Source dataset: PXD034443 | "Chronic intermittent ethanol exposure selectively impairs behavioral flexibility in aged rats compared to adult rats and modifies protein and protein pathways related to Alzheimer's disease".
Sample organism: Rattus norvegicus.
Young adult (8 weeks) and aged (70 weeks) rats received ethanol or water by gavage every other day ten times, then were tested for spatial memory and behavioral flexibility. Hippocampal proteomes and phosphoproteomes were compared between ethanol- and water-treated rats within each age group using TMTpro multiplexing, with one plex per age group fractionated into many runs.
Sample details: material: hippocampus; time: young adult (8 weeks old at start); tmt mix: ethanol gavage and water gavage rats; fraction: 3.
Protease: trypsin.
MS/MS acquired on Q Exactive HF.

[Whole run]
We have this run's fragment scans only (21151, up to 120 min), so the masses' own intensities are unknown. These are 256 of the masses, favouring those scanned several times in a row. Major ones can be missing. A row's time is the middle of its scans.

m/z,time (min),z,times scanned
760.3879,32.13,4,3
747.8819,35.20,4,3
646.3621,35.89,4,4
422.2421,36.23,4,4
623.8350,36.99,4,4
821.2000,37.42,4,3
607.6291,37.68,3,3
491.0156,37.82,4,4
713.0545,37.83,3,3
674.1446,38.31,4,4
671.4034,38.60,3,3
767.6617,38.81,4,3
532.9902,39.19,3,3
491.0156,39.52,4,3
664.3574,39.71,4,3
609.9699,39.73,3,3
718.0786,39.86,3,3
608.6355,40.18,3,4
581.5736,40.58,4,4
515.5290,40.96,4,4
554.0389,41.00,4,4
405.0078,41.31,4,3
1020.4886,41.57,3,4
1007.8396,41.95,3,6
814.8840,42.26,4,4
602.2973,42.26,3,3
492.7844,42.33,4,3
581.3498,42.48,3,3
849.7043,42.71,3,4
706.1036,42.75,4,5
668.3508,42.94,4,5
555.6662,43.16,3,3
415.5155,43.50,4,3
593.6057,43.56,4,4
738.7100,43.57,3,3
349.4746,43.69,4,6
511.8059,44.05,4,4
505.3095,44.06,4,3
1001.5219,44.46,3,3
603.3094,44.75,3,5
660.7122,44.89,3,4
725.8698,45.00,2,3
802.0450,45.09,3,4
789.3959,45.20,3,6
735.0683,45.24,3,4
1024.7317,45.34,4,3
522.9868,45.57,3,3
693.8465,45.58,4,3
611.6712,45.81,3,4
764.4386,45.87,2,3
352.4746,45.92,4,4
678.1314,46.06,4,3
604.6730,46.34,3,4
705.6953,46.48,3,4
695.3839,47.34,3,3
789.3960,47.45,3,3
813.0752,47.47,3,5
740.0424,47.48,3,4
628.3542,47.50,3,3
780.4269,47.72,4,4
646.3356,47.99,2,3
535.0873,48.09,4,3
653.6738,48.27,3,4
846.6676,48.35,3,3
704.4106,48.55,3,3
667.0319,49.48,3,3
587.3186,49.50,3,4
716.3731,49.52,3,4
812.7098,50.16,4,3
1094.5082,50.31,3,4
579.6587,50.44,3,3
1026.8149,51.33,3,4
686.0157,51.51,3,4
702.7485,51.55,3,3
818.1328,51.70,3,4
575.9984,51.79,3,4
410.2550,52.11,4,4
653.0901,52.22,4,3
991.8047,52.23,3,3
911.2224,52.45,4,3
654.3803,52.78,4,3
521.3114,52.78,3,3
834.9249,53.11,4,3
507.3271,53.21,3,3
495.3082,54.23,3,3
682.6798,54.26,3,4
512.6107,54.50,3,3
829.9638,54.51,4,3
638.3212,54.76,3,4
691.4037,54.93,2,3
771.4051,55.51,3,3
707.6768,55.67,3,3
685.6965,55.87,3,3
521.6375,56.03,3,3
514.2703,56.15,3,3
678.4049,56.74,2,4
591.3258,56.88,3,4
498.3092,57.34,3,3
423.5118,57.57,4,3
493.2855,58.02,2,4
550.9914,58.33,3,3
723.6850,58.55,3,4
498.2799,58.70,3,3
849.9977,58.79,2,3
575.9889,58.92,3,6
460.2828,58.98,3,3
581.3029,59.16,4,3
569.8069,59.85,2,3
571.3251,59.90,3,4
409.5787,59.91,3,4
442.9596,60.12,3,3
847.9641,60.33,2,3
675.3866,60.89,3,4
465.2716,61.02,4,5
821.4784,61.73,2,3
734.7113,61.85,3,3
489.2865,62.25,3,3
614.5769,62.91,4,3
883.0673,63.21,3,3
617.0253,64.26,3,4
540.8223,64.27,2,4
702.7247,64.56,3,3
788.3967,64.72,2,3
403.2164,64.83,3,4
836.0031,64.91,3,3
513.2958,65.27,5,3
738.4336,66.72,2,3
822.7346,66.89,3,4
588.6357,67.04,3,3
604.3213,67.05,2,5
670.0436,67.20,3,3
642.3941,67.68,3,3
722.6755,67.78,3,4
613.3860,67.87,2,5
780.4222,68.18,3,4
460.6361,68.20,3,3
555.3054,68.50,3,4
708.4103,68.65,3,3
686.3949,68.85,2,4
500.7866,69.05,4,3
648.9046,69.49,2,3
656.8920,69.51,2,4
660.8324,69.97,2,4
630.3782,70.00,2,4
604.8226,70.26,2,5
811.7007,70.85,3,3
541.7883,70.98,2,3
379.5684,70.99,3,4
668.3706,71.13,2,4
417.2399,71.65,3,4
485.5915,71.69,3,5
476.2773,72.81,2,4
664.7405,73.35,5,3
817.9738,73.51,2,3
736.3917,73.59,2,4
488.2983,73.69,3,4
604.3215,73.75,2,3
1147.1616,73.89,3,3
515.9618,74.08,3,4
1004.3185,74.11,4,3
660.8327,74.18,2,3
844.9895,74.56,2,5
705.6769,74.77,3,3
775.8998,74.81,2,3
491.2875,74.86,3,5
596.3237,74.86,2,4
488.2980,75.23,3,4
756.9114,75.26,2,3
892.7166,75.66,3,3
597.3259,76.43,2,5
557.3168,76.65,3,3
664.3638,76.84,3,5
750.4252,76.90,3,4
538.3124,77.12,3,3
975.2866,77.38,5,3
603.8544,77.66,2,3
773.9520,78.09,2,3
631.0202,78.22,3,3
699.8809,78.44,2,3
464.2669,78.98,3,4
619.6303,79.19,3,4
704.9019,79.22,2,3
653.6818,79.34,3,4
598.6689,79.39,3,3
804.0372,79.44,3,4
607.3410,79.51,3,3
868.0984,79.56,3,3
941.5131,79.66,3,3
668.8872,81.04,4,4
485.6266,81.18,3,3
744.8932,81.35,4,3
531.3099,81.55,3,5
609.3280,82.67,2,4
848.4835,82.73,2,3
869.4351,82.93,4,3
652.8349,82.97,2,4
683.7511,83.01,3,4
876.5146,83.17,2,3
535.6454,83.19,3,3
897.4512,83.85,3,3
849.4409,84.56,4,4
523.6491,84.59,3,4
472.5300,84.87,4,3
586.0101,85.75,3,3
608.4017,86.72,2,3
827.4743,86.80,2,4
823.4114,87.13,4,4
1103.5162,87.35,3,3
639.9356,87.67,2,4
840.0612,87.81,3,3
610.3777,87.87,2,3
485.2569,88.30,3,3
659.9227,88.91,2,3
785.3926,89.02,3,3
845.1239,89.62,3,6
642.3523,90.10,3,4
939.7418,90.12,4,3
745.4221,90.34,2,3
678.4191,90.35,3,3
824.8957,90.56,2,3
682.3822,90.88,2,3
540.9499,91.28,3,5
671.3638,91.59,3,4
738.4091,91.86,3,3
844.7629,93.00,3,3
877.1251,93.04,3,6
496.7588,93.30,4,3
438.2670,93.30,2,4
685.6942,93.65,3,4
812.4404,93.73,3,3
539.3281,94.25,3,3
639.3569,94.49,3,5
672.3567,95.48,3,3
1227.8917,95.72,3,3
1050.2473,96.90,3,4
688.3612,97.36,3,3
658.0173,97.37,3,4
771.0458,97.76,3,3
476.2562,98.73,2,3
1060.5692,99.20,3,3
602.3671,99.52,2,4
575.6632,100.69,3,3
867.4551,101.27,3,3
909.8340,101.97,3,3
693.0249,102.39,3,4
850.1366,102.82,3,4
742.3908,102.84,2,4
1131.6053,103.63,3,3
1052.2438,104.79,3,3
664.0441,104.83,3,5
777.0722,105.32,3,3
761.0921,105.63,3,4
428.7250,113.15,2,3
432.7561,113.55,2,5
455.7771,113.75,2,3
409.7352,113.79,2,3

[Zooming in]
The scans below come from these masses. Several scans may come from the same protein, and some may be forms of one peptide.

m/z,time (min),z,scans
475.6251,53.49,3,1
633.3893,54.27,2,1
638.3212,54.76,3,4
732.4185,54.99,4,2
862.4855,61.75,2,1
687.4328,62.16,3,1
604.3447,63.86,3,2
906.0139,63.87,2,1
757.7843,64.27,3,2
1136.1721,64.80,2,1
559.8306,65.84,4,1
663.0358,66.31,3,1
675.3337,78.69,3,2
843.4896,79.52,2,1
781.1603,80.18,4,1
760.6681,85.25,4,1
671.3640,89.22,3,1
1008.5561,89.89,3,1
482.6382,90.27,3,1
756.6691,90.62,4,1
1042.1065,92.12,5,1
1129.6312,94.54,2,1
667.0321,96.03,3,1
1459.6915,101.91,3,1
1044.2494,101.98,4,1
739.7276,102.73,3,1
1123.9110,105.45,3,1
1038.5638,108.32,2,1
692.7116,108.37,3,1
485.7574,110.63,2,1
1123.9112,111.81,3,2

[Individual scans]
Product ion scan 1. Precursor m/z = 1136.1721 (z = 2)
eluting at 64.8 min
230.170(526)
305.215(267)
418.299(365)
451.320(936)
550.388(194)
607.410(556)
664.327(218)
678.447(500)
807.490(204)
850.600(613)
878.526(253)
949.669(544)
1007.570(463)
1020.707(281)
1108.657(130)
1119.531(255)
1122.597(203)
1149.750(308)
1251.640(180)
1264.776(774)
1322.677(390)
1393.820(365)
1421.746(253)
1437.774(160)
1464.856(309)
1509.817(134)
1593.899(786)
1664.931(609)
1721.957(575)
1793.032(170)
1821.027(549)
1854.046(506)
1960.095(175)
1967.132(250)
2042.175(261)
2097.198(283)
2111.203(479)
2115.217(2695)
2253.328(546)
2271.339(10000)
Peak labels: 451.320 (y1) | 550.388 (y2) | 607.410 (y3) | 678.447 (y4) | 807.490 (y5) | 878.526 (y6) | 1007.570 (y7) | 1122.597 (y8) | 1251.640 (y9) | 1322.677 (y10) | 1421.746 (y11) | 1854.046 (y12) | 418.299 (b1) | 850.600 (b2) | 949.669 (b3) | 1020.707 (b4) | 1149.750 (b5) | 1264.776 (b6) | 1393.820 (b7) | 1464.856 (b8) | 1593.899 (b9) | 1664.931 (b10) | 1721.957 (b11) | 1821.027 (b12) | 1793.032 (a12) | 2271.339 (precursor) | 305.215 (intact tag)
Ranking:
1) [+304.2071]-IK[+304.2071]VAEDEAEAGVK[+304.2071] (99%)

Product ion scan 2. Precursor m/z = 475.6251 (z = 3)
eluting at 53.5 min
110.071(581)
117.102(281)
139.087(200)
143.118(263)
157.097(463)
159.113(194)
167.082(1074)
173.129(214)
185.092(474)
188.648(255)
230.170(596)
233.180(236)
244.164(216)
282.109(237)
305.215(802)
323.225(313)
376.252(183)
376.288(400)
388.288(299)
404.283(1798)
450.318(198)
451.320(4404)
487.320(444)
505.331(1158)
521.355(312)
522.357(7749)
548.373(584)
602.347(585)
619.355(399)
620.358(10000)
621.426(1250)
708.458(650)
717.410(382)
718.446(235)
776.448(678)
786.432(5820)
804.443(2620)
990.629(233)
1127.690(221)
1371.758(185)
Peak labels: 451.320 (y1) | 522.357 (y2) | 621.426 (y3) | 708.458 (y4) | 404.283 (b1) | 505.331 (b2) | 620.358 (b3) | 717.410 (b4) | 804.443 (b5) | 487.320 (b2-H2O) | 602.347 (b3-H2O) | 786.432 (b5-H2O) | 376.288 (a1) | 776.448 (a5) | 157.097 (internal PS-CO) | 167.082 (internal PS-H2O) | 185.092 (internal PS) | 305.215 (intact tag)
Ranking:
1) [+304.2071]-VTDPSVAK[+304.2071] (99%)

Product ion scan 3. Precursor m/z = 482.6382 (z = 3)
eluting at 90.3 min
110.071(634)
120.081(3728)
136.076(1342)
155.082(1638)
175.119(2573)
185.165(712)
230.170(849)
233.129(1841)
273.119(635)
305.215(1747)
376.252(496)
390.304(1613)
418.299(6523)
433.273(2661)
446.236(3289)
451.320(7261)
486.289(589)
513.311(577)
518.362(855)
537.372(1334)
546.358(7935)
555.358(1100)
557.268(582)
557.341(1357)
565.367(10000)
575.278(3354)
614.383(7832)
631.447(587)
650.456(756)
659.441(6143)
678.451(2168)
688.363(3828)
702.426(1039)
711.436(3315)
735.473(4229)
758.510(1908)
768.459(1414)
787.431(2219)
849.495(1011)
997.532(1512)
Peak labels: 451.320 (y1) | 614.383 (y2) | 711.436 (y3) | 768.459 (y4) | 418.299 (b1) | 565.367 (b2) | 678.451 (b3) | 735.473 (b4) | 390.304 (a1) | 537.372 (a2) | 650.456 (a3) | 155.082 (internal GP) | 120.081 (immonium F) | 136.076 (immonium Y) | 305.215 (intact tag)
Ranking:
1) [+304.2071]-LFLGPYK[+304.2071] (99%)

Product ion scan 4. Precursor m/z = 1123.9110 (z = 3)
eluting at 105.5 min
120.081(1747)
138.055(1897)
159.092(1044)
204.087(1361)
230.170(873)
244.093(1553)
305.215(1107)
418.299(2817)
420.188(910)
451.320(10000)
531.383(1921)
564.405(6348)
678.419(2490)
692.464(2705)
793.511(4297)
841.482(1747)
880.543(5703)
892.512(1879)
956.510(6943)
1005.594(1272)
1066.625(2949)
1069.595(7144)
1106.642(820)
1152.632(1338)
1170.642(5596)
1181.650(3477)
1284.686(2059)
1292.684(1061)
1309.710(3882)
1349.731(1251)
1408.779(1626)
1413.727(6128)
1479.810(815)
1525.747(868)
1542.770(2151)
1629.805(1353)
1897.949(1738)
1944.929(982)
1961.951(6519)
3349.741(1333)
Peak labels: 451.320 (y1) | 564.405 (y2) | 692.464 (y3) | 793.511 (y4) | 880.543 (y5) | 1066.625 (y6) | 1181.650 (y7) | 1309.710 (y8) | 1408.779 (y9) | 1479.810 (y10) | 418.299 (b1) | 531.383 (b2) | 678.419 (b3) | 841.482 (b4) | 956.510 (b5) | 1069.595 (b6) | 1170.642 (b7) | 1284.686 (b8) | 1413.727 (b9) | 1542.770 (b10) | 1629.805 (b11) | 1961.951 (b14) | 1292.684 (y8-NH3) | 892.512 (b5-CH4SO) | 1005.594 (b6-CH4SO) | 1106.642 (b7-CH4SO) | 1152.632 (b7-H2O) | 1349.731 (b9-CH4SO) | 1525.747 (b10-NH3) | 1897.949 (b14-CH4SO) | 1944.929 (b14-NH3) | 244.093 (internal NE) | 420.188 (internal SFNA) | 120.081 (immonium F) | 159.092 (immonium W) | 305.215 (intact tag)
Ranking:
1) [+304.2071]-ILM[+15.9949]YDITNEESFNAVQDWSTQIK[+304.2071] (99%)

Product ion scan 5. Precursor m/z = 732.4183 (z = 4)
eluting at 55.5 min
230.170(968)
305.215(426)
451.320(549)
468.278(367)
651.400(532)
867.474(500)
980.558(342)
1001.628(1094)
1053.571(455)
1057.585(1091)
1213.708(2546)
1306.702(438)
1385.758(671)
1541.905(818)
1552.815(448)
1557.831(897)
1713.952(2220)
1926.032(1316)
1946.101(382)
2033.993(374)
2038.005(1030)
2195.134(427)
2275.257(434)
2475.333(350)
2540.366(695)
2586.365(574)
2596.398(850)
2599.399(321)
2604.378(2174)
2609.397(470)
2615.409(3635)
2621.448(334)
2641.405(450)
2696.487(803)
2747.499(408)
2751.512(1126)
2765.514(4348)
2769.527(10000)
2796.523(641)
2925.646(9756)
Peak labels: 451.320 (y1) | 651.400 (y3) | 867.474 (y5) | 980.558 (y6) | 1541.905 (y8) | 1713.952 (y10) | 1926.032 (y12) | 468.278 (b1) | 1001.628 (b3) | 1213.708 (b5) | 1385.758 (b7) | 305.215 (intact tag)
Ranking:
1) [+304.2071]-YTK[+304.2071]PN[+0.9840]GDK[+304.2071]ELSEAEK[+304.2071] (99%)

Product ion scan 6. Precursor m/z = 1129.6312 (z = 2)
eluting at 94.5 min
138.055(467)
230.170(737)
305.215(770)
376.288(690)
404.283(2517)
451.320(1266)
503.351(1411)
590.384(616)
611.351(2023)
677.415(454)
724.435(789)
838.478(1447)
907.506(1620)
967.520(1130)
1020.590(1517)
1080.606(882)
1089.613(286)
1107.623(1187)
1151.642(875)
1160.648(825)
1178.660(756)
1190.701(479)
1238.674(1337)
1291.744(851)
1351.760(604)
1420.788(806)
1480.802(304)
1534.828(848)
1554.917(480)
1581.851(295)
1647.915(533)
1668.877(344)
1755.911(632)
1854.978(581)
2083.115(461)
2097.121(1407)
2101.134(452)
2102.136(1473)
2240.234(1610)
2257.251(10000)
Peak labels: 451.320 (y1) | 611.351 (y2) | 724.435 (y3) | 838.478 (y4) | 967.520 (y5) | 1080.606 (y6) | 1151.642 (y7) | 1238.674 (y8) | 1351.760 (y9) | 1480.802 (y10) | 1581.851 (y11) | 1668.877 (y12) | 1755.911 (y13) | 1854.978 (y14) | 404.283 (b1) | 503.351 (b2) | 590.384 (b3) | 677.415 (b4) | 907.506 (b6) | 1020.590 (b7) | 1107.623 (b8) | 1178.660 (b9) | 1291.744 (b10) | 1420.788 (b11) | 1534.828 (b12) | 1647.915 (b13) | 1089.613 (b8-H2O) | 1160.648 (b9-H2O) | 376.288 (a1) | 305.215 (intact tag)
Ranking:
1) [+304.2071]-VVSSTELSALENIC[+57.0215]K[+304.2071] (99%)

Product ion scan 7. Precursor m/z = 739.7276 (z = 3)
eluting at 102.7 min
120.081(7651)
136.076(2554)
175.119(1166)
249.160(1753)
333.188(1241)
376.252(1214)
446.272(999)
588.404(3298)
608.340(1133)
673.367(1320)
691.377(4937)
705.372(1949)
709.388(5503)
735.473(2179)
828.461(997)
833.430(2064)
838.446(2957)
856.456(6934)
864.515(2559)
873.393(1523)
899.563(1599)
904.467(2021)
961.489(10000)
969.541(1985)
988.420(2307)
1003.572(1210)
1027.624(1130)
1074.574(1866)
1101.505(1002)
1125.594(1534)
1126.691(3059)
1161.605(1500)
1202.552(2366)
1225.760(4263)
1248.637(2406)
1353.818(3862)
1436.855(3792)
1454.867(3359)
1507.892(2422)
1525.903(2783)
Peak labels: 175.119 (y1) | 333.188 (y3) | 446.272 (y4) | 705.372 (y6) | 833.430 (y7) | 904.467 (y8) | 961.489 (y9) | 1074.574 (y10) | 1161.605 (y11) | 1248.637 (y12) | 376.252 (b1) | 608.340 (b3) | 709.388 (b4) | 856.456 (b5) | 969.541 (b6) | 691.377 (b4-H2O) | 838.446 (b5-H2O) | 1125.594 (b8-H2O) | 828.461 (a5) | 120.081 (immonium F)
Ranking:
1) [+304.2071]-AMTTFLSSLGAQC[+57.0215]VIASR (99%)

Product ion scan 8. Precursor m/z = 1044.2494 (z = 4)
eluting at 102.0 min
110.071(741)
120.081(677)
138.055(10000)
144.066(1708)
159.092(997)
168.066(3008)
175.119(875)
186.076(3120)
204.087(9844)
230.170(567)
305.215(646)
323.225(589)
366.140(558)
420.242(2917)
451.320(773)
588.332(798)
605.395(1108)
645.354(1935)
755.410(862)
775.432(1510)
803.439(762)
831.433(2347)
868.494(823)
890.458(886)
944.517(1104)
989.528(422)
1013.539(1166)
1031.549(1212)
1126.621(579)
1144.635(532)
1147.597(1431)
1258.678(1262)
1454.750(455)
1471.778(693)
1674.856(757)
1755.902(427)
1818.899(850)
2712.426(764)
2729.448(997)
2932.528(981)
Peak labels: 175.119 (y1) | 775.432 (y7) | 890.458 (y8) | 989.528 (y9) | 1147.597 (y11) | 1471.778 (y14) | 420.242 (b1) | 588.332 (b3) | 645.354 (b4) | 831.433 (b5) | 944.517 (b6) | 1031.549 (b7) | 1144.635 (b8) | 1258.678 (b9) | 1454.750 (y14-NH3) | 1013.539 (b7-H2O) | 1126.621 (b8-H2O) | 803.439 (a5) | 138.055 (HexNAc fragment oxonium) | 144.066 (HexNAc fragment oxonium) | 168.066 (HexNAc-2H2O oxonium) | 186.076 (HexNAc-H2O oxonium) | 204.087 (HexNAc oxonium) | 366.140 (HexHexNAc oxonium) | 2729.448 (Y0) | 2932.528 (Y1) | 159.092 (immonium W) | 305.215 (intact tag)
Ranking:
1) [+304.2071]-DPAGWLSINPINGTVDTTAVLDR with an N-glycan of about 1445 Da, composition not settled (90%)

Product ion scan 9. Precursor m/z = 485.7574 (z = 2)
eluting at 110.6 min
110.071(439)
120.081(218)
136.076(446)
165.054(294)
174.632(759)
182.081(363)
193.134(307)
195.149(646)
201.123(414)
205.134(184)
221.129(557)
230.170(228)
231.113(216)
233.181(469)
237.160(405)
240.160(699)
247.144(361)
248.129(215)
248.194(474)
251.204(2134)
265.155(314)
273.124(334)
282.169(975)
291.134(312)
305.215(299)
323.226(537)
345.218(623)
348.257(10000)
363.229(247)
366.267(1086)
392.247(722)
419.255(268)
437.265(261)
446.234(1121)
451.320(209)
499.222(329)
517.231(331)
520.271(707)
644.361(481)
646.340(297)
Peak labels: no assignments
Ranking: unidentified

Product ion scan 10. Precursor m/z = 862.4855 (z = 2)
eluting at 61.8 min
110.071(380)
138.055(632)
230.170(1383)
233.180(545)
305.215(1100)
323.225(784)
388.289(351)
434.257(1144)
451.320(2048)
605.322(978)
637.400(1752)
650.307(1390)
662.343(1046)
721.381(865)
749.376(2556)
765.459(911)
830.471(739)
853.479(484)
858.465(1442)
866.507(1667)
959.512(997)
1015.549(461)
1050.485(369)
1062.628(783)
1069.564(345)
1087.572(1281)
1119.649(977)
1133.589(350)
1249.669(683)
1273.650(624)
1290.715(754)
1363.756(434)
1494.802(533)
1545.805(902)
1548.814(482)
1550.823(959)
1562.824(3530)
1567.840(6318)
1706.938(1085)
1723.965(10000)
Peak labels: 451.320 (y1) | 637.400 (y2) | 765.459 (y3) | 866.507 (y4) | 1062.628 (y6) | 1119.649 (y7) | 1290.715 (y9) | 434.257 (b1) | 605.322 (b3) | 662.343 (b4) | 858.465 (b6) | 959.512 (b7) | 1087.572 (b8) | 1273.650 (b9) | 1069.564 (b8-H2O) | 830.471 (a6) | 853.479 (precursor-H2O^2+) | 1723.965 (precursor) | 305.215 (intact tag)
Ranking:
1) [+304.2071]-EGNGPVTQWK[+304.2071] (99%)

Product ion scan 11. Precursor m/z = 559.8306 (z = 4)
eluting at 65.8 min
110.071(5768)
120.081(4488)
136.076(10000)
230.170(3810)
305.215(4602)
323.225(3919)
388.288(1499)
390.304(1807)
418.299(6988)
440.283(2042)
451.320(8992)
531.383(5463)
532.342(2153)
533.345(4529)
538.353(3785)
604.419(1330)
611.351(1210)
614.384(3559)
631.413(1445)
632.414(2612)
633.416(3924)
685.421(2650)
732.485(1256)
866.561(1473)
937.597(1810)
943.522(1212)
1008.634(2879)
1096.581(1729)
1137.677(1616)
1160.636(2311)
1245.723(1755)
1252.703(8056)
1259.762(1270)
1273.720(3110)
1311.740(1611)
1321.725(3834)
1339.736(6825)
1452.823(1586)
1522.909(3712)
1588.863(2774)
Peak labels: 451.320 (y1) | 614.384 (y2) | 685.421 (y3) | 866.561 (b2) | 937.597 (b3) | 1008.634 (b4) | 1137.677 (b5) | 1252.703 (b6) | 1339.736 (b7) | 1452.823 (b8) | 1321.725 (b7-H2O) | 1311.740 (a7) | 136.076 (immonium Y) | 305.215 (intact tag)
Ranking:
1) [+304.2071]-K[+304.2071]EAAEN[+0.9840]SLVAYK[+304.2071] (98%)

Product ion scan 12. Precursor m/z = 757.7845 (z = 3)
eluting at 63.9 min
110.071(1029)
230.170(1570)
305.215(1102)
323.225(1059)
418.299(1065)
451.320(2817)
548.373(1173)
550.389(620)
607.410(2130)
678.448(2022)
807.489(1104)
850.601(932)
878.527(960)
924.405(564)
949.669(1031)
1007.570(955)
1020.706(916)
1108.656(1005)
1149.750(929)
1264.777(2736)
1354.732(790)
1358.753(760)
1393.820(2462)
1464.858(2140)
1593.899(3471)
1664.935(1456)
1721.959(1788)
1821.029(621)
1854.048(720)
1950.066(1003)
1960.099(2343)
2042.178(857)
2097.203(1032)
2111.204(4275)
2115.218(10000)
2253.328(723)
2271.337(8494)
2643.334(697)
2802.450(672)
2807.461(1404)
The same neutral mass as scan 1, at another charge. The peaks in common include that scan's y1, y2, y3, y4, y5, y6, y7 and y12.
Peak labels: 451.320 (y1) | 550.389 (y2) | 607.410 (y3) | 678.448 (y4) | 807.489 (y5) | 878.527 (y6) | 1007.570 (y7) | 1854.048 (y12) | 418.299 (b1) | 850.601 (b2) | 949.669 (b3) | 1020.706 (b4) | 1149.750 (b5) | 1264.777 (b6) | 1393.820 (b7) | 1464.858 (b8) | 1593.899 (b9) | 1664.935 (b10) | 1721.959 (b11) | 1821.029 (b12) | 2271.337 (precursor) | 305.215 (intact tag)
Ranking:
1) [+304.2071]-IK[+304.2071]VAEDEAEAGVK[+304.2071] (99%)

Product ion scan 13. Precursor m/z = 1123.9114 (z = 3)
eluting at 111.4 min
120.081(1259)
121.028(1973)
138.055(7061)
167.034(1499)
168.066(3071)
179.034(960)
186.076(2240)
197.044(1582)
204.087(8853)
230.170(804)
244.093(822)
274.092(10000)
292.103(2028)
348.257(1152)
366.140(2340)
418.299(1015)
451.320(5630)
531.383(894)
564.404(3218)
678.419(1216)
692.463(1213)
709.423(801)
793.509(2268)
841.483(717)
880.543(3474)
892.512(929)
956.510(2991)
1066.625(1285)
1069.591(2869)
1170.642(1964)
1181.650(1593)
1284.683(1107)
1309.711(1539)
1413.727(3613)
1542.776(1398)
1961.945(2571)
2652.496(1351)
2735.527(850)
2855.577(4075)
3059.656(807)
Same precursor as scan 4, but 6 min later. Shared peaks include scan 4's y1, y2, y3, y4, y5, y6, y7 and y8.
Peak labels: 451.320 (y1) | 564.404 (y2) | 692.463 (y3) | 793.509 (y4) | 880.543 (y5) | 1066.625 (y6) | 1181.650 (y7) | 1309.711 (y8) | 418.299 (b1) | 531.383 (b2) | 678.419 (b3) | 841.483 (b4) | 956.510 (b5) | 1069.591 (b6) | 1170.642 (b7) | 1284.683 (b8) | 1413.727 (b9) | 1542.776 (b10) | 1961.945 (b14) | 892.512 (b5-CH4SO) | 244.093 (internal NE) | 120.081 (immonium F)
Ranking:
1) [+304.2071]-ILM[+15.9949]YDITNEESFNAVQDWSTQIK[+304.2071] (99%)

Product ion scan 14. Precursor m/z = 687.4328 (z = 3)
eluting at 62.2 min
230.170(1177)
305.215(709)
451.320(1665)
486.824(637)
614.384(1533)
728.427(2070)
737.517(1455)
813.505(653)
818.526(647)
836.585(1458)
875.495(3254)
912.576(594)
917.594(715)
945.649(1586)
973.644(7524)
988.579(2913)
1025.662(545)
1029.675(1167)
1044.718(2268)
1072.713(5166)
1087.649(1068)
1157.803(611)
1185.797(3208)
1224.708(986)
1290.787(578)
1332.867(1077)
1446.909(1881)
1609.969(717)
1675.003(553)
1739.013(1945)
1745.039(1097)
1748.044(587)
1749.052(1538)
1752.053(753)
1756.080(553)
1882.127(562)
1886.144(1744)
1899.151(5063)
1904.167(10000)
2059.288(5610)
Peak labels: 451.320 (y1) | 614.384 (y2) | 728.427 (y3) | 875.495 (y4) | 988.579 (y5) | 1087.649 (y6) | 1224.708 (y7) | 737.517 (b1) | 836.585 (b2) | 973.644 (b3) | 1072.713 (b4) | 1185.797 (b5) | 1332.867 (b6) | 1446.909 (b7) | 1609.969 (b8) | 945.649 (a3) | 1044.718 (a4) | 1157.803 (a5) | 305.215 (intact tag)
Ranking:
1) [+304.2071]-K[+304.2071]VHVIFNYK[+304.2071] (99%)

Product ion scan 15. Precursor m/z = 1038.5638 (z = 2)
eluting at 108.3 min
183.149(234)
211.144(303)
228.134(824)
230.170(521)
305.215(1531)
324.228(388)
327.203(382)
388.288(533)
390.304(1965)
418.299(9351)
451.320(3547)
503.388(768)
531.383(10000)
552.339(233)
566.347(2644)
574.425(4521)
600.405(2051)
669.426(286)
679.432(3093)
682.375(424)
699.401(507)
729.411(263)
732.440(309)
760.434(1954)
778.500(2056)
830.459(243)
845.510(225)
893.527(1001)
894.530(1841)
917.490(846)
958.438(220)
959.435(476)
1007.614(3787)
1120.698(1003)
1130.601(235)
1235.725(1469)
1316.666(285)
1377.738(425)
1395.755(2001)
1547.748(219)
Peak labels: 451.320 (y1) | 566.347 (y2) | 679.432 (y3) | 778.500 (y4) | 893.527 (y5) | 418.299 (b1) | 531.383 (b2) | 682.375 (b3) | 1377.738 (y9-NH3) | 390.304 (a1) | 503.388 (a2) | 305.215 (intact tag)
Ranking:
1) [+304.2071]-LIC[+47.9847]C[+57.0215]DILDVLDK[+304.2071] (90%)

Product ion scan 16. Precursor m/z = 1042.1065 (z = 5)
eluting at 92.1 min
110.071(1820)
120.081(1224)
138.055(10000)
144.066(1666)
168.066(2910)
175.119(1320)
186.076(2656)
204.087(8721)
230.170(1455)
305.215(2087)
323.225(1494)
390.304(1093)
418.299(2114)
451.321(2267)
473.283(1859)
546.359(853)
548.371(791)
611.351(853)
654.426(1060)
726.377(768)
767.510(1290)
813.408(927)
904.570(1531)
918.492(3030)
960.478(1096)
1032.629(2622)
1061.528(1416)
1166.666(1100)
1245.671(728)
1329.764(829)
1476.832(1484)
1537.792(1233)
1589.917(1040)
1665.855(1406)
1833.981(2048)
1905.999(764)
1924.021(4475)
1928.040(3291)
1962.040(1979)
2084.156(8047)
Peak labels: no assignments
Ranking: none found

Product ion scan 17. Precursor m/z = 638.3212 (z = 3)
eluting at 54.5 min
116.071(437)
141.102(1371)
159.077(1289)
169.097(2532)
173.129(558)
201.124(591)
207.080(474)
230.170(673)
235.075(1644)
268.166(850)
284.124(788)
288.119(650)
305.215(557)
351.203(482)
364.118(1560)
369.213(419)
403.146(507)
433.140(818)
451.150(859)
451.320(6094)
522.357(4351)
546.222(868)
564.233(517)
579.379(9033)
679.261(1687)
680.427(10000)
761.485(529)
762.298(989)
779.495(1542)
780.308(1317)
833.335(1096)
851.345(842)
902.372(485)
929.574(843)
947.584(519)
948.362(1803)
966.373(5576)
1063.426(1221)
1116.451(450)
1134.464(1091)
Peak labels: 451.320 (y1) | 522.357 (y2) | 579.379 (y3) | 680.427 (y4) | 779.495 (y5) | 947.584 (y7) | 235.075 (b2) | 364.118 (b3) | 451.150 (b4) | 564.233 (b5) | 679.261 (b6) | 780.308 (b7) | 851.345 (b8) | 966.373 (b9) | 1063.426 (b10) | 1134.464 (b11) | 761.485 (y5-H2O) | 929.574 (y7-H2O) | 433.140 (b4-H2O) | 546.222 (b5-H2O) | 762.298 (b7-H2O) | 833.335 (b8-H2O) | 902.372 (b9-CH4SO) | 948.362 (b9-H2O) | 1116.451 (b11-H2O) | 207.080 (a2) | 141.102 (internal PA-CO) | 159.077 (internal TG) | 169.097 (internal PA) | 173.129 (internal SL-CO) | 201.124 (internal SL) | 268.166 (internal PAV) | 284.124 (internal ADP) | 288.119 (internal DTA) | 369.213 (internal PAVT) | 403.146 (internal DTAD) | 305.215 (intact tag)
Ranking:
1) M[+15.9949]SESLDTADPAVTGAK[+304.2071] (99%)

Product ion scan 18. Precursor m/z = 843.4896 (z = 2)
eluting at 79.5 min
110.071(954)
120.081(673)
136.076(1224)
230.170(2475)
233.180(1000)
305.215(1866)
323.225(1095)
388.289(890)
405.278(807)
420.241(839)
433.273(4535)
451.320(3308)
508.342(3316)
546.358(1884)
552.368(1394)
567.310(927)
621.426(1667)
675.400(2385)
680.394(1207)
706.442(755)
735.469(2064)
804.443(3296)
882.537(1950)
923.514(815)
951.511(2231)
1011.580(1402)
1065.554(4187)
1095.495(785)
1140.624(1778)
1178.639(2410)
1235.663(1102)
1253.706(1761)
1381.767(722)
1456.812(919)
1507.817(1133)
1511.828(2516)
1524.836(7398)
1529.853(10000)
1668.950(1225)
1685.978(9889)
Peak labels: 451.320 (y1) | 508.342 (y2) | 621.426 (y3) | 735.469 (y4) | 882.537 (y5) | 1011.580 (y6) | 1140.624 (y7) | 1253.706 (y8) | 433.273 (b1) | 546.358 (b2) | 675.400 (b3) | 804.443 (b4) | 951.511 (b5) | 1065.554 (b6) | 1178.639 (b7) | 1235.663 (b8) | 405.278 (a1) | 923.514 (a5) | 1685.978 (precursor) | 120.081 (immonium F) | 305.215 (intact tag)
Ranking:
1) [+304.2071]-QIEEFNLGK[+304.2071] (99%)

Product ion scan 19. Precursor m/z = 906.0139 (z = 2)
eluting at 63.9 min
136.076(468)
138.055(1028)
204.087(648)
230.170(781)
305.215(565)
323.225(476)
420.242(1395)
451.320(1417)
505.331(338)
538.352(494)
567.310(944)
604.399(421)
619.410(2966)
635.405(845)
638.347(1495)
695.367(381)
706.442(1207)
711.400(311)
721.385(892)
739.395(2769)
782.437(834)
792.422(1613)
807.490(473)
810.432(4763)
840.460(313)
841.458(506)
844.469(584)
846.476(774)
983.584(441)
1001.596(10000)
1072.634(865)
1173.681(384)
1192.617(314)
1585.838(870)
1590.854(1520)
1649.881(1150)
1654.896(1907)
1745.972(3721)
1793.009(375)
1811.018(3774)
Peak labels: 451.320 (y1) | 619.410 (y3) | 706.442 (y4) | 807.490 (y5) | 1001.596 (y7) | 1072.634 (y8) | 1173.681 (y9) | 420.242 (b1) | 567.310 (b2) | 638.347 (b3) | 739.395 (b4) | 810.432 (b5) | 1192.617 (b9) | 505.331 (y2-NH3) | 983.584 (y7-H2O) | 721.385 (b4-H2O) | 792.422 (b5-H2O) | 711.400 (a4) | 782.437 (a5) | 1811.018 (precursor) | 305.215 (intact tag)
Ranking:
1) [+304.2071]-DFATAPPTSPAK[+304.2071] (99%)

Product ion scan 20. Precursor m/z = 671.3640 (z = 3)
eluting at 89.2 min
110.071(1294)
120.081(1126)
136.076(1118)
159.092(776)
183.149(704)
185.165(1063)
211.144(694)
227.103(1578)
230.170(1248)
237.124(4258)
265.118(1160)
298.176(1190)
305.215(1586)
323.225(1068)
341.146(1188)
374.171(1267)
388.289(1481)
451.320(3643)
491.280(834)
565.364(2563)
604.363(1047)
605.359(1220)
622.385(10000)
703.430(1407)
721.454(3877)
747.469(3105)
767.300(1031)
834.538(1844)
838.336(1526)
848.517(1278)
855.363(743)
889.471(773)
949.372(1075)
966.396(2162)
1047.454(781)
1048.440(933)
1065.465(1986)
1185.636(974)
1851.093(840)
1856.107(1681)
Peak labels: 451.320 (y1) | 565.364 (y2) | 622.385 (y3) | 721.454 (y4) | 834.538 (y5) | 265.118 (b2) | 767.300 (b6) | 838.336 (b7) | 966.396 (b8) | 1065.465 (b9) | 605.359 (y3-NH3) | 949.372 (b8-NH3) | 1047.454 (b9-H2O) | 1048.440 (b9-NH3) | 237.124 (a2) | 136.076 (immonium Y) | 159.092 (immonium W) | 305.215 (intact tag)
Ranking:
1) TYSWDNAQVLLVGNK[+304.2071] (65%)
2) TYSWDNAQVILVGNK[+304.2071] (35%)

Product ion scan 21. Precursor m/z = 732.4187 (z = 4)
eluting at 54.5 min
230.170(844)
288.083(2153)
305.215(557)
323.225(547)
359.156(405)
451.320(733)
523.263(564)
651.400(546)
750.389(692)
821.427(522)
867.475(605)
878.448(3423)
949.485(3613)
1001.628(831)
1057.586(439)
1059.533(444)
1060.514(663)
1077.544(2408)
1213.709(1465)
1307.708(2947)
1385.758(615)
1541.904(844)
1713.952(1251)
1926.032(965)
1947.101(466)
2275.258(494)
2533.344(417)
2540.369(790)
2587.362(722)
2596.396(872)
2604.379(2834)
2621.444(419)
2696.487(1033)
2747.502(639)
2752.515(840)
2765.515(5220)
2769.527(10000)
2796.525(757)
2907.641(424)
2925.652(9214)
The same precursor as scan 5. Shared peaks include that scan's b5, b7, y1, y3, y5, y8, y10 and y12.
Peak labels: 451.320 (y1) | 651.400 (y3) | 867.475 (y5) | 1541.904 (y8) | 1713.952 (y10) | 1926.032 (y12) | 1001.628 (b3) | 1213.709 (b5) | 1385.758 (b7) | 1947.101 (b9) | 305.215 (intact tag)
Ranking:
1) [+304.2071]-YTK[+304.2071]PN[+0.9840]GDK[+304.2071]ELSEAEK[+304.2071] (85%)

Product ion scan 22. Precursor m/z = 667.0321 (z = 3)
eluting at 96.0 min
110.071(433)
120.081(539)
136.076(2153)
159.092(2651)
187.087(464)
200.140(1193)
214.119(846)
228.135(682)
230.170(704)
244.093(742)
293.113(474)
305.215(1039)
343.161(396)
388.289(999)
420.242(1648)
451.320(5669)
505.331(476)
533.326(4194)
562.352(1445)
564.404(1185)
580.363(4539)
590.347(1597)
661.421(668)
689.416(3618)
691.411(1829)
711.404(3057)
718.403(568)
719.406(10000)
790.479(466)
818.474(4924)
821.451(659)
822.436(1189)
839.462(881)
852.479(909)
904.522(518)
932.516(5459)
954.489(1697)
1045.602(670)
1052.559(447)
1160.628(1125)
Peak labels: 451.320 (y1) | 580.363 (y2) | 711.404 (y3) | 839.462 (y4) | 954.489 (y5) | 420.242 (b1) | 533.326 (b2) | 719.406 (b3) | 818.474 (b4) | 932.516 (b5) | 1045.602 (b6) | 1160.628 (b7) | 562.352 (y2-H2O) | 821.451 (y4-H2O) | 822.436 (y4-NH3) | 505.331 (a2) | 691.411 (a3) | 790.479 (a4) | 904.522 (a5) | 200.140 (internal NI-CO) | 214.119 (internal VN) | 228.135 (internal NI) | 244.093 (internal DQ) | 343.161 (internal NID) | 159.092 (immonium W) | 305.215 (intact tag)
Ranking:
1) [+304.2071]-DLWVNIDQMEK[+304.2071] (99%)

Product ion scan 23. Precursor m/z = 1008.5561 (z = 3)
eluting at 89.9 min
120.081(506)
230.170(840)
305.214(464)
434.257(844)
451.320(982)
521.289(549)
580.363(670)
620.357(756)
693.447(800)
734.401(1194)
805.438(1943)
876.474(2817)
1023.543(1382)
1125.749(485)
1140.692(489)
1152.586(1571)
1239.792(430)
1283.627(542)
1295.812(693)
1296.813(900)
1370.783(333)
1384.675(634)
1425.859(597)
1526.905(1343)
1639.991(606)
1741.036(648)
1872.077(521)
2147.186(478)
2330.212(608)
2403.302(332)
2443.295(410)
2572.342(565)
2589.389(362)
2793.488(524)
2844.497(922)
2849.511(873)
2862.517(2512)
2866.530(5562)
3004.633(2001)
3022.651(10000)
Peak labels: 451.320 (y1) | 580.363 (y2) | 693.447 (y3) | 1125.749 (y4) | 1239.792 (y5) | 1296.813 (y6) | 1425.859 (y7) | 1526.905 (y8) | 1639.991 (y9) | 1741.036 (y10) | 1872.077 (y11) | 434.257 (b1) | 521.289 (b2) | 620.357 (b3) | 734.401 (b4) | 805.438 (b5) | 876.474 (b6) | 1023.543 (b7) | 1152.586 (b8) | 1283.627 (b9) | 1384.675 (b10) | 120.081 (immonium F) | 305.214 (intact tag)
Ranking:
1) [+304.2071]-ESVNAAFEMTLTEGNK[+304.2071]LEK[+304.2071] (99%)

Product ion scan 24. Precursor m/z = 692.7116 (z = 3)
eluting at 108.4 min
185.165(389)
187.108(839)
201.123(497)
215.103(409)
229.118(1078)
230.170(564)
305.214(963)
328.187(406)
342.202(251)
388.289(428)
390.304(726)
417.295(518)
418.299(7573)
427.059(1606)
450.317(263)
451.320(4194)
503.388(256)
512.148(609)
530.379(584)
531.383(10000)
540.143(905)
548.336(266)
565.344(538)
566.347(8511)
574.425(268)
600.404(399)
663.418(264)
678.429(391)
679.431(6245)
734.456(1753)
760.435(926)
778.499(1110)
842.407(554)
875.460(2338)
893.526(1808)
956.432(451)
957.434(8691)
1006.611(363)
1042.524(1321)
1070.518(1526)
The same neutral mass as scan 15, in a different charge state and at about the same time. Shared peaks include scan 15's b1, b2, y1, y2, y3, y4 and y5.
Peak labels: 451.320 (y1) | 566.347 (y2) | 679.431 (y3) | 778.499 (y4) | 893.526 (y5) | 1006.611 (y6) | 418.299 (b1) | 531.383 (b2) | 842.407 (b4) | 957.434 (b5) | 1070.518 (b6) | 548.336 (y2-H2O) | 390.304 (a1) | 503.388 (a2) | 1042.524 (a6) | 187.108 (internal DV-CO) | 201.123 (internal DI-CO) | 215.103 (internal DV) | 229.118 (internal DI) | 328.187 (internal LDV) | 342.202 (internal DIL) | 427.059 (internal C[+47.9847]C[+57.0215]D) | 540.143 (internal IC[+47.9847]C[+57.0215]D) | 305.214 (intact tag)
Ranking:
1) [+304.2071]-LIC[+47.9847]C[+57.0215]DILDVLDK[+304.2071] (90%)

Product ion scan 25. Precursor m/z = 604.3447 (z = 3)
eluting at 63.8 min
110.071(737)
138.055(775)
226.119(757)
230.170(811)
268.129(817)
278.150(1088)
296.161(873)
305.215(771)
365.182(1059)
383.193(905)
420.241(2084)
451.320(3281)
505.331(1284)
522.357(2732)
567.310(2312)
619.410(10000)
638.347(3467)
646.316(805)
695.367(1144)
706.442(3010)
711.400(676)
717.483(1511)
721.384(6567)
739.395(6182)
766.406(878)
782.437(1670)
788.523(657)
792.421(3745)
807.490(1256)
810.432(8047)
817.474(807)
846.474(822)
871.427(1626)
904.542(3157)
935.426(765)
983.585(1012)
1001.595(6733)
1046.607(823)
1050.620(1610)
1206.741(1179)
The same neutral mass as scan 19, at another charge and at about the same time. Recurring here: that scan's b3, b4, b5, y1, y3, y4, y5 and y7.
Peak labels: 451.320 (y1) | 522.357 (y2) | 619.410 (y3) | 706.442 (y4) | 807.490 (y5) | 904.542 (y6) | 1001.595 (y7) | 420.241 (b1) | 567.310 (b2) | 638.347 (b3) | 739.395 (b4) | 810.432 (b5) | 505.331 (y2-NH3) | 983.585 (y7-H2O) | 721.384 (b4-H2O) | 792.421 (b5-H2O) | 711.400 (a4) | 782.437 (a5) | 278.150 (internal PPT-H2O) | 296.161 (internal PPT) | 383.193 (internal PPTS) | 305.215 (intact tag)
Ranking:
1) [+304.2071]-DFATAPPTSPAK[+304.2071] (99%)

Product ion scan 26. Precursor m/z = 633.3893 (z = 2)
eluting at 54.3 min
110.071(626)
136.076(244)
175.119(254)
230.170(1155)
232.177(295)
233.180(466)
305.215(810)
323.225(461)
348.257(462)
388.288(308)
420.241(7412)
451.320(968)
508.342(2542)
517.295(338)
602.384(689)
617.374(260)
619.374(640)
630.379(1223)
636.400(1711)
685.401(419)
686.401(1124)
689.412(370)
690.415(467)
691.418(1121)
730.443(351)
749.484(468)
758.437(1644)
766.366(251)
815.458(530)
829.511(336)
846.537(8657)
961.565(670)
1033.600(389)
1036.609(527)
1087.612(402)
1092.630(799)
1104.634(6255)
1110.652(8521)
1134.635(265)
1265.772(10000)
Peak labels: 451.320 (y1) | 508.342 (y2) | 749.484 (y5) | 846.537 (y6) | 420.241 (b1) | 517.295 (b2) | 758.437 (b5) | 815.458 (b6) | 829.511 (y6-NH3) | 730.443 (a5) | 1265.772 (precursor) | 305.215 (intact tag)
Ranking:
1) [+304.2071]-DPGAIGK[+304.2071] (95%)

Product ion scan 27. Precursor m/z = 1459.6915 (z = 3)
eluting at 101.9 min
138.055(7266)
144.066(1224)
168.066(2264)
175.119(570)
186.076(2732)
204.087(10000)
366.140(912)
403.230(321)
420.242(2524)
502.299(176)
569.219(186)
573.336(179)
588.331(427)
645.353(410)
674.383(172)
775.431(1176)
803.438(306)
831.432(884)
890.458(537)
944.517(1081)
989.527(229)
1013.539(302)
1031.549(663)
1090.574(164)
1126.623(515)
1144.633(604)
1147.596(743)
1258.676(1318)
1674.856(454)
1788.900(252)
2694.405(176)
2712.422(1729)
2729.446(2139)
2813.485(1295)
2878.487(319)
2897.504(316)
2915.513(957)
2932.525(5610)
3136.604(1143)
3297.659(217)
Peak labels: 175.119 (y1) | 403.230 (y3) | 502.299 (y4) | 573.336 (y5) | 674.383 (y6) | 775.431 (y7) | 890.458 (y8) | 989.527 (y9) | 1090.574 (y10) | 1147.596 (y11) | 420.242 (b1) | 588.331 (b3) | 645.353 (b4) | 831.432 (b5) | 944.517 (b6) | 1031.549 (b7) | 1144.633 (b8) | 1258.676 (b9) | 1013.539 (b7-H2O) | 1126.623 (b8-H2O) | 803.438 (a5) | 138.055 (HexNAc fragment oxonium) | 144.066 (HexNAc fragment oxonium) | 168.066 (HexNAc-2H2O oxonium) | 186.076 (HexNAc-H2O oxonium) | 204.087 (HexNAc oxonium) | 366.140 (HexHexNAc oxonium) | 2729.446 (Y0) | 2932.525 (Y1) | 3297.659 (Y3)
Ranking:
1) [+304.2071]-DPAGWLSINPIN[+1647.6132]GTVDTTAVLDR (90%)

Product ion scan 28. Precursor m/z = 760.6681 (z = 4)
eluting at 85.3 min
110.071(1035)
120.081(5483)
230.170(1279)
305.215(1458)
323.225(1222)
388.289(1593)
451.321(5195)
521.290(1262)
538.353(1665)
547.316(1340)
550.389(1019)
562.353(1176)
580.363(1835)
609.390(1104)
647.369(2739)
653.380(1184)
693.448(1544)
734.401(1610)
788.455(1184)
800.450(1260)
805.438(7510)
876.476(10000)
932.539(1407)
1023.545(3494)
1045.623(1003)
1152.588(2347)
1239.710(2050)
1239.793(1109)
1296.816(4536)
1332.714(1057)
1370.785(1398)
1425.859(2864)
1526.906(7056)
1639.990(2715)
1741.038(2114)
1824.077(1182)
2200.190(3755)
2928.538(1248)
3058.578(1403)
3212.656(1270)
Against scan 23, this peptide measures about 16.00 Da heavier. Shared peaks include scan 23's y2, y3, y5, y6, y7, y8, y9 and y10.
Peak labels: 451.321 (y1) | 580.363 (y2) | 693.448 (y3) | 1239.793 (y5) | 1296.816 (y6) | 1425.859 (y7) | 1526.906 (y8) | 1639.990 (y9) | 1741.038 (y10) | 521.290 (b2) | 734.401 (b4) | 805.438 (b5) | 876.476 (b6) | 1023.545 (b7) | 1152.588 (b8) | 562.353 (y2-H2O) | 1824.077 (y11-CH4SO) | 120.081 (immonium F) | 305.215 (intact tag)
Ranking:
1) [+304.2071]-ESVNAAFEM[+15.9949]TLTEGNK[+304.2071]LEK[+304.2071] (99%)

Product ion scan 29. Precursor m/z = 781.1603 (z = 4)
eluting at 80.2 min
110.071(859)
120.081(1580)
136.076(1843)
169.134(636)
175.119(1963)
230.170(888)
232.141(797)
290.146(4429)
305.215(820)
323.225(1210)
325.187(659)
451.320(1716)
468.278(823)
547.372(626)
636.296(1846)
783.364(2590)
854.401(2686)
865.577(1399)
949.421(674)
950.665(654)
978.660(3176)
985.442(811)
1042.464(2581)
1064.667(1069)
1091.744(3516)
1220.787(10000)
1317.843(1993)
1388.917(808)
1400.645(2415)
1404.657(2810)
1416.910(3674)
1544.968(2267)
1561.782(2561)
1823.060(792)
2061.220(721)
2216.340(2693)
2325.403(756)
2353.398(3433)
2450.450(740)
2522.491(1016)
Peak labels: 175.119 (y1) | 232.141 (y2) | 636.296 (y6) | 783.364 (y7) | 854.401 (y8) | 985.442 (y9) | 1042.464 (y10) | 865.577 (b2) | 978.660 (b3) | 1091.744 (b4) | 1220.787 (b5) | 1317.843 (b6) | 1416.910 (b7) | 1544.968 (b8) | 1823.060 (b10) | 950.665 (a3) | 1388.917 (a7) | 325.187 (internal PVQ) | 120.081 (immonium F) | 136.076 (immonium Y) | 305.215 (intact tag)
Ranking:
1) [+304.2071]-K[+304.2071]QLIEPVQYDEQGMAFSTSEGR (99%)

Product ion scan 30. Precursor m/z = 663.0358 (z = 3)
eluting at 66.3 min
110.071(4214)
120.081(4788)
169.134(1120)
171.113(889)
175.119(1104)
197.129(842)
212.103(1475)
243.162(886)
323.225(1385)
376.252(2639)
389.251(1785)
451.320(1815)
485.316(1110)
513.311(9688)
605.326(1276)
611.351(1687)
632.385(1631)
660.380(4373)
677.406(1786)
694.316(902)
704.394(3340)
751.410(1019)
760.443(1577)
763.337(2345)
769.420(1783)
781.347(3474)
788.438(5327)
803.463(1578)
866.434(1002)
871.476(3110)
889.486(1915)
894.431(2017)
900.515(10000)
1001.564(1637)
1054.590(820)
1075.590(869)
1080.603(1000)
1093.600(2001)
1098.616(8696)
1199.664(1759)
Peak labels: 175.119 (y1) | 389.251 (y3) | 605.326 (y5) | 704.394 (y6) | 803.463 (y7) | 900.515 (y8) | 1001.564 (y9) | 1098.616 (y10) | 1199.664 (y11) | 376.252 (b1) | 513.311 (b2) | 660.380 (b3) | 788.438 (b4) | 889.486 (b5) | 1080.603 (y10-H2O) | 871.476 (b5-H2O) | 485.316 (a2) | 632.385 (a3) | 760.443 (a4) | 169.134 (internal PV-CO) | 197.129 (internal PV) | 110.071 (immonium H) | 120.081 (immonium F)
Ranking:
1) [+304.2071]-AHFQTPTPVVTDTLR (99%)
Apparently also in the isolation window: [+304.2071]-DC[+57.0215]NSLPGGLGTC[+57.0215]K[+304.2071] [z=3] - 451.320 (y1) | 611.351 (y2) | 694.316 (b3) | 769.420 (y4) | 781.347 (b4) | 894.431 (b5) | 1093.600 (y8)

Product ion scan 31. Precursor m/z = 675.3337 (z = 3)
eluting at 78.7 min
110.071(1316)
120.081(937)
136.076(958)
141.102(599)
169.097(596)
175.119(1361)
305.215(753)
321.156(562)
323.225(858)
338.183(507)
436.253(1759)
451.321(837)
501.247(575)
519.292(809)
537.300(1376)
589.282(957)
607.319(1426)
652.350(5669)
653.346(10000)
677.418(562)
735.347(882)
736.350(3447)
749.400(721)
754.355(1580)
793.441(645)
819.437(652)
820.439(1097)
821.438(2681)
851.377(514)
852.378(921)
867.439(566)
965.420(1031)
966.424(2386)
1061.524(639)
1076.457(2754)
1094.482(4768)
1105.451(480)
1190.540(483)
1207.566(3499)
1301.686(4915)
Peak labels: 175.119 (y1) | 338.183 (y2) | 501.247 (y3) | 735.347 (y5) | 436.253 (b1) | 537.300 (b2) | 819.437 (b5) | 321.156 (y2-NH3) | 519.292 (b2-H2O) | 120.081 (immonium F) | 136.076 (immonium Y) | 305.215 (intact tag)
Ranking:
1) [+304.2071]-MTNPAIQNDFSYYR (99%)

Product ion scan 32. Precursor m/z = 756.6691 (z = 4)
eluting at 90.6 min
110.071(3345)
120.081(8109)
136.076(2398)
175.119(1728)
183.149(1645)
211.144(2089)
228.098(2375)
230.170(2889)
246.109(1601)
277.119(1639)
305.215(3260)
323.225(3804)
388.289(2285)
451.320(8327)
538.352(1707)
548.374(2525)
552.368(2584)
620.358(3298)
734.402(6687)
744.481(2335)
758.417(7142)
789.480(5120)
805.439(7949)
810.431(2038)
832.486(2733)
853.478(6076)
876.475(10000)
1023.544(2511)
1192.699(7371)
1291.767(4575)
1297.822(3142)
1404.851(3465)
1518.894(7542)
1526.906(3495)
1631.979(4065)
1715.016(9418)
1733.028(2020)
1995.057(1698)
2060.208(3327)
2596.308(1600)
Same neutral mass as scan 23, at another charge. The peaks in common include scan 23's b3, b4, b5, b6, b7, y1 and y8.
Peak labels: 451.320 (y1) | 1526.906 (y8) | 620.358 (b3) | 734.402 (b4) | 805.439 (b5) | 876.475 (b6) | 1023.544 (b7) | 789.480 (internal NK[+304.2071]LE) | 120.081 (immonium F) | 305.215 (intact tag)
Ranking:
1) [+304.2071]-ESVNAAFEMTLTEGNK[+304.2071]LEK[+304.2071] (90%)

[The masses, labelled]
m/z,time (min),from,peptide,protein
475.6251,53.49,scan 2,[+304.2071]-VTDPSVAK[+304.2071],Oga
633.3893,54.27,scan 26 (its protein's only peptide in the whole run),[+304.2071]-DPGAIGK[+304.2071],Casp6 (rests on one peptide)
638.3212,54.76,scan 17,M[+15.9949]SESLDTADPAVTGAK[+304.2071],Rab3a
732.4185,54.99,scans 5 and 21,[+304.2071]-YTK[+304.2071]PN[+0.9840]GDK[+304.2071]ELSEAEK[+304.2071],Oga
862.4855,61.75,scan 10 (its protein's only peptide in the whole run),[+304.2071]-EGNGPVTQWK[+304.2071],Spin1 (rests on one peptide)
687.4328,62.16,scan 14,[+304.2071]-K[+304.2071]VHVIFNYK[+304.2071],Calr
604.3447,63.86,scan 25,[+304.2071]-DFATAPPTSPAK[+304.2071],Atg2b
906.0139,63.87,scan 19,[+304.2071]-DFATAPPTSPAK[+304.2071],Atg2b
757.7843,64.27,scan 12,[+304.2071]-IK[+304.2071]VAEDEAEAGVK[+304.2071],Slc3a2
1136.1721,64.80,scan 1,[+304.2071]-IK[+304.2071]VAEDEAEAGVK[+304.2071],Slc3a2
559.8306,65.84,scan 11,[+304.2071]-K[+304.2071]EAAEN[+0.9840]SLVAYK[+304.2071],Ywhae
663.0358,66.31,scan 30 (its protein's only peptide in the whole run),[+304.2071]-AHFQTPTPVVTDTLR,Atg13 (rests on one peptide)
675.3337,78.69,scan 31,[+304.2071]-MTNPAIQNDFSYYR,Cyrib
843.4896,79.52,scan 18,[+304.2071]-QIEEFNLGK[+304.2071],Mrps9
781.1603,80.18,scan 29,[+304.2071]-K[+304.2071]QLIEPVQYDEQGMAFSTSEGR,Mrps9
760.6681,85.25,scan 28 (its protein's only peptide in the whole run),[+304.2071]-ESVNAAFEM[+15.9949]TLTEGNK[+304.2071]LEK[+304.2071],Echs1 (rests on one peptide)
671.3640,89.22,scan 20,TYSWDNAQVLLVGNK[+304.2071] (I or L uncertain),Rab3a (or a close relative)
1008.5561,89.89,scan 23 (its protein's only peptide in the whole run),[+304.2071]-ESVNAAFEMTLTEGNK[+304.2071]LEK[+304.2071],Echs1 (rests on one peptide)
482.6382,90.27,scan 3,[+304.2071]-LFLGPYK[+304.2071],Oga
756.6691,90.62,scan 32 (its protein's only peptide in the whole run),[+304.2071]-ESVNAAFEMTLTEGNK[+304.2071]LEK[+304.2071],Echs1 (rests on one peptide)
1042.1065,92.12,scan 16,unknown,-
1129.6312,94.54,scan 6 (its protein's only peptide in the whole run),[+304.2071]-VVSSTELSALENIC[+57.0215]K[+304.2071],Tars3 (rests on one peptide)
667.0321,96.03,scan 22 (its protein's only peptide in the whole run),[+304.2071]-DLWVNIDQMEK[+304.2071],Plxdc2 (rests on one peptide)
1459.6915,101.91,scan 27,[+304.2071]-DPAGWLSINPIN[+1647.6132]GTVDTTAVLDR,Cdh13
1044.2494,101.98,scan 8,"[+304.2071]-DPAGWLSINPINGTVDTTAVLDR, glycosylated (about 1445 Da of glycan, composition uncertain)",Cdh13
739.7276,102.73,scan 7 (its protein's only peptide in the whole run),[+304.2071]-AMTTFLSSLGAQC[+57.0215]VIASR,Decr1 (rests on one peptide)
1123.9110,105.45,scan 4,[+304.2071]-ILM[+15.9949]YDITNEESFNAVQDWSTQIK[+304.2071],Rab3a (or a close relative)
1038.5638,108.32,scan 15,[+304.2071]-LIC[+47.9847]C[+57.0215]DILDVLDK[+304.2071],Ywhae
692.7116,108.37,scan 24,[+304.2071]-LIC[+47.9847]C[+57.0215]DILDVLDK[+304.2071],Ywhae
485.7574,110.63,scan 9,unknown,-
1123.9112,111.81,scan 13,[+304.2071]-ILM[+15.9949]YDITNEESFNAVQDWSTQIK[+304.2071],Rab3a (or a close relative)

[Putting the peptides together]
- Scans 2, 3, 5 and 21: 3 peptides of Protein O-GlcNAcase (Oga, Q8VIJ5). These scans cover residues 291-297, 805-819 and 851-858 of its 916 residues.
- Scans 4, 13, 17 and 20: 3 peptides of Ras-related protein Rab-3A (Rab3a, P63012). These scans cover residues 99-136 and 187-202 of its 220 residues. 2 of the peptides could also come from a close relative.
- Scans 11, 15 and 24: 2 peptides of 14-3-3 protein epsilon (Ywhae, P62260). These scans cover residues 95-106 and 142-153 of its 255 residues.
- Scans 18 and 29: 2 peptides of Small ribosomal subunit protein uS9m (Mrps9, A6INQ7). These scans cover residues 77-85 and 248-269 of its 390 residues.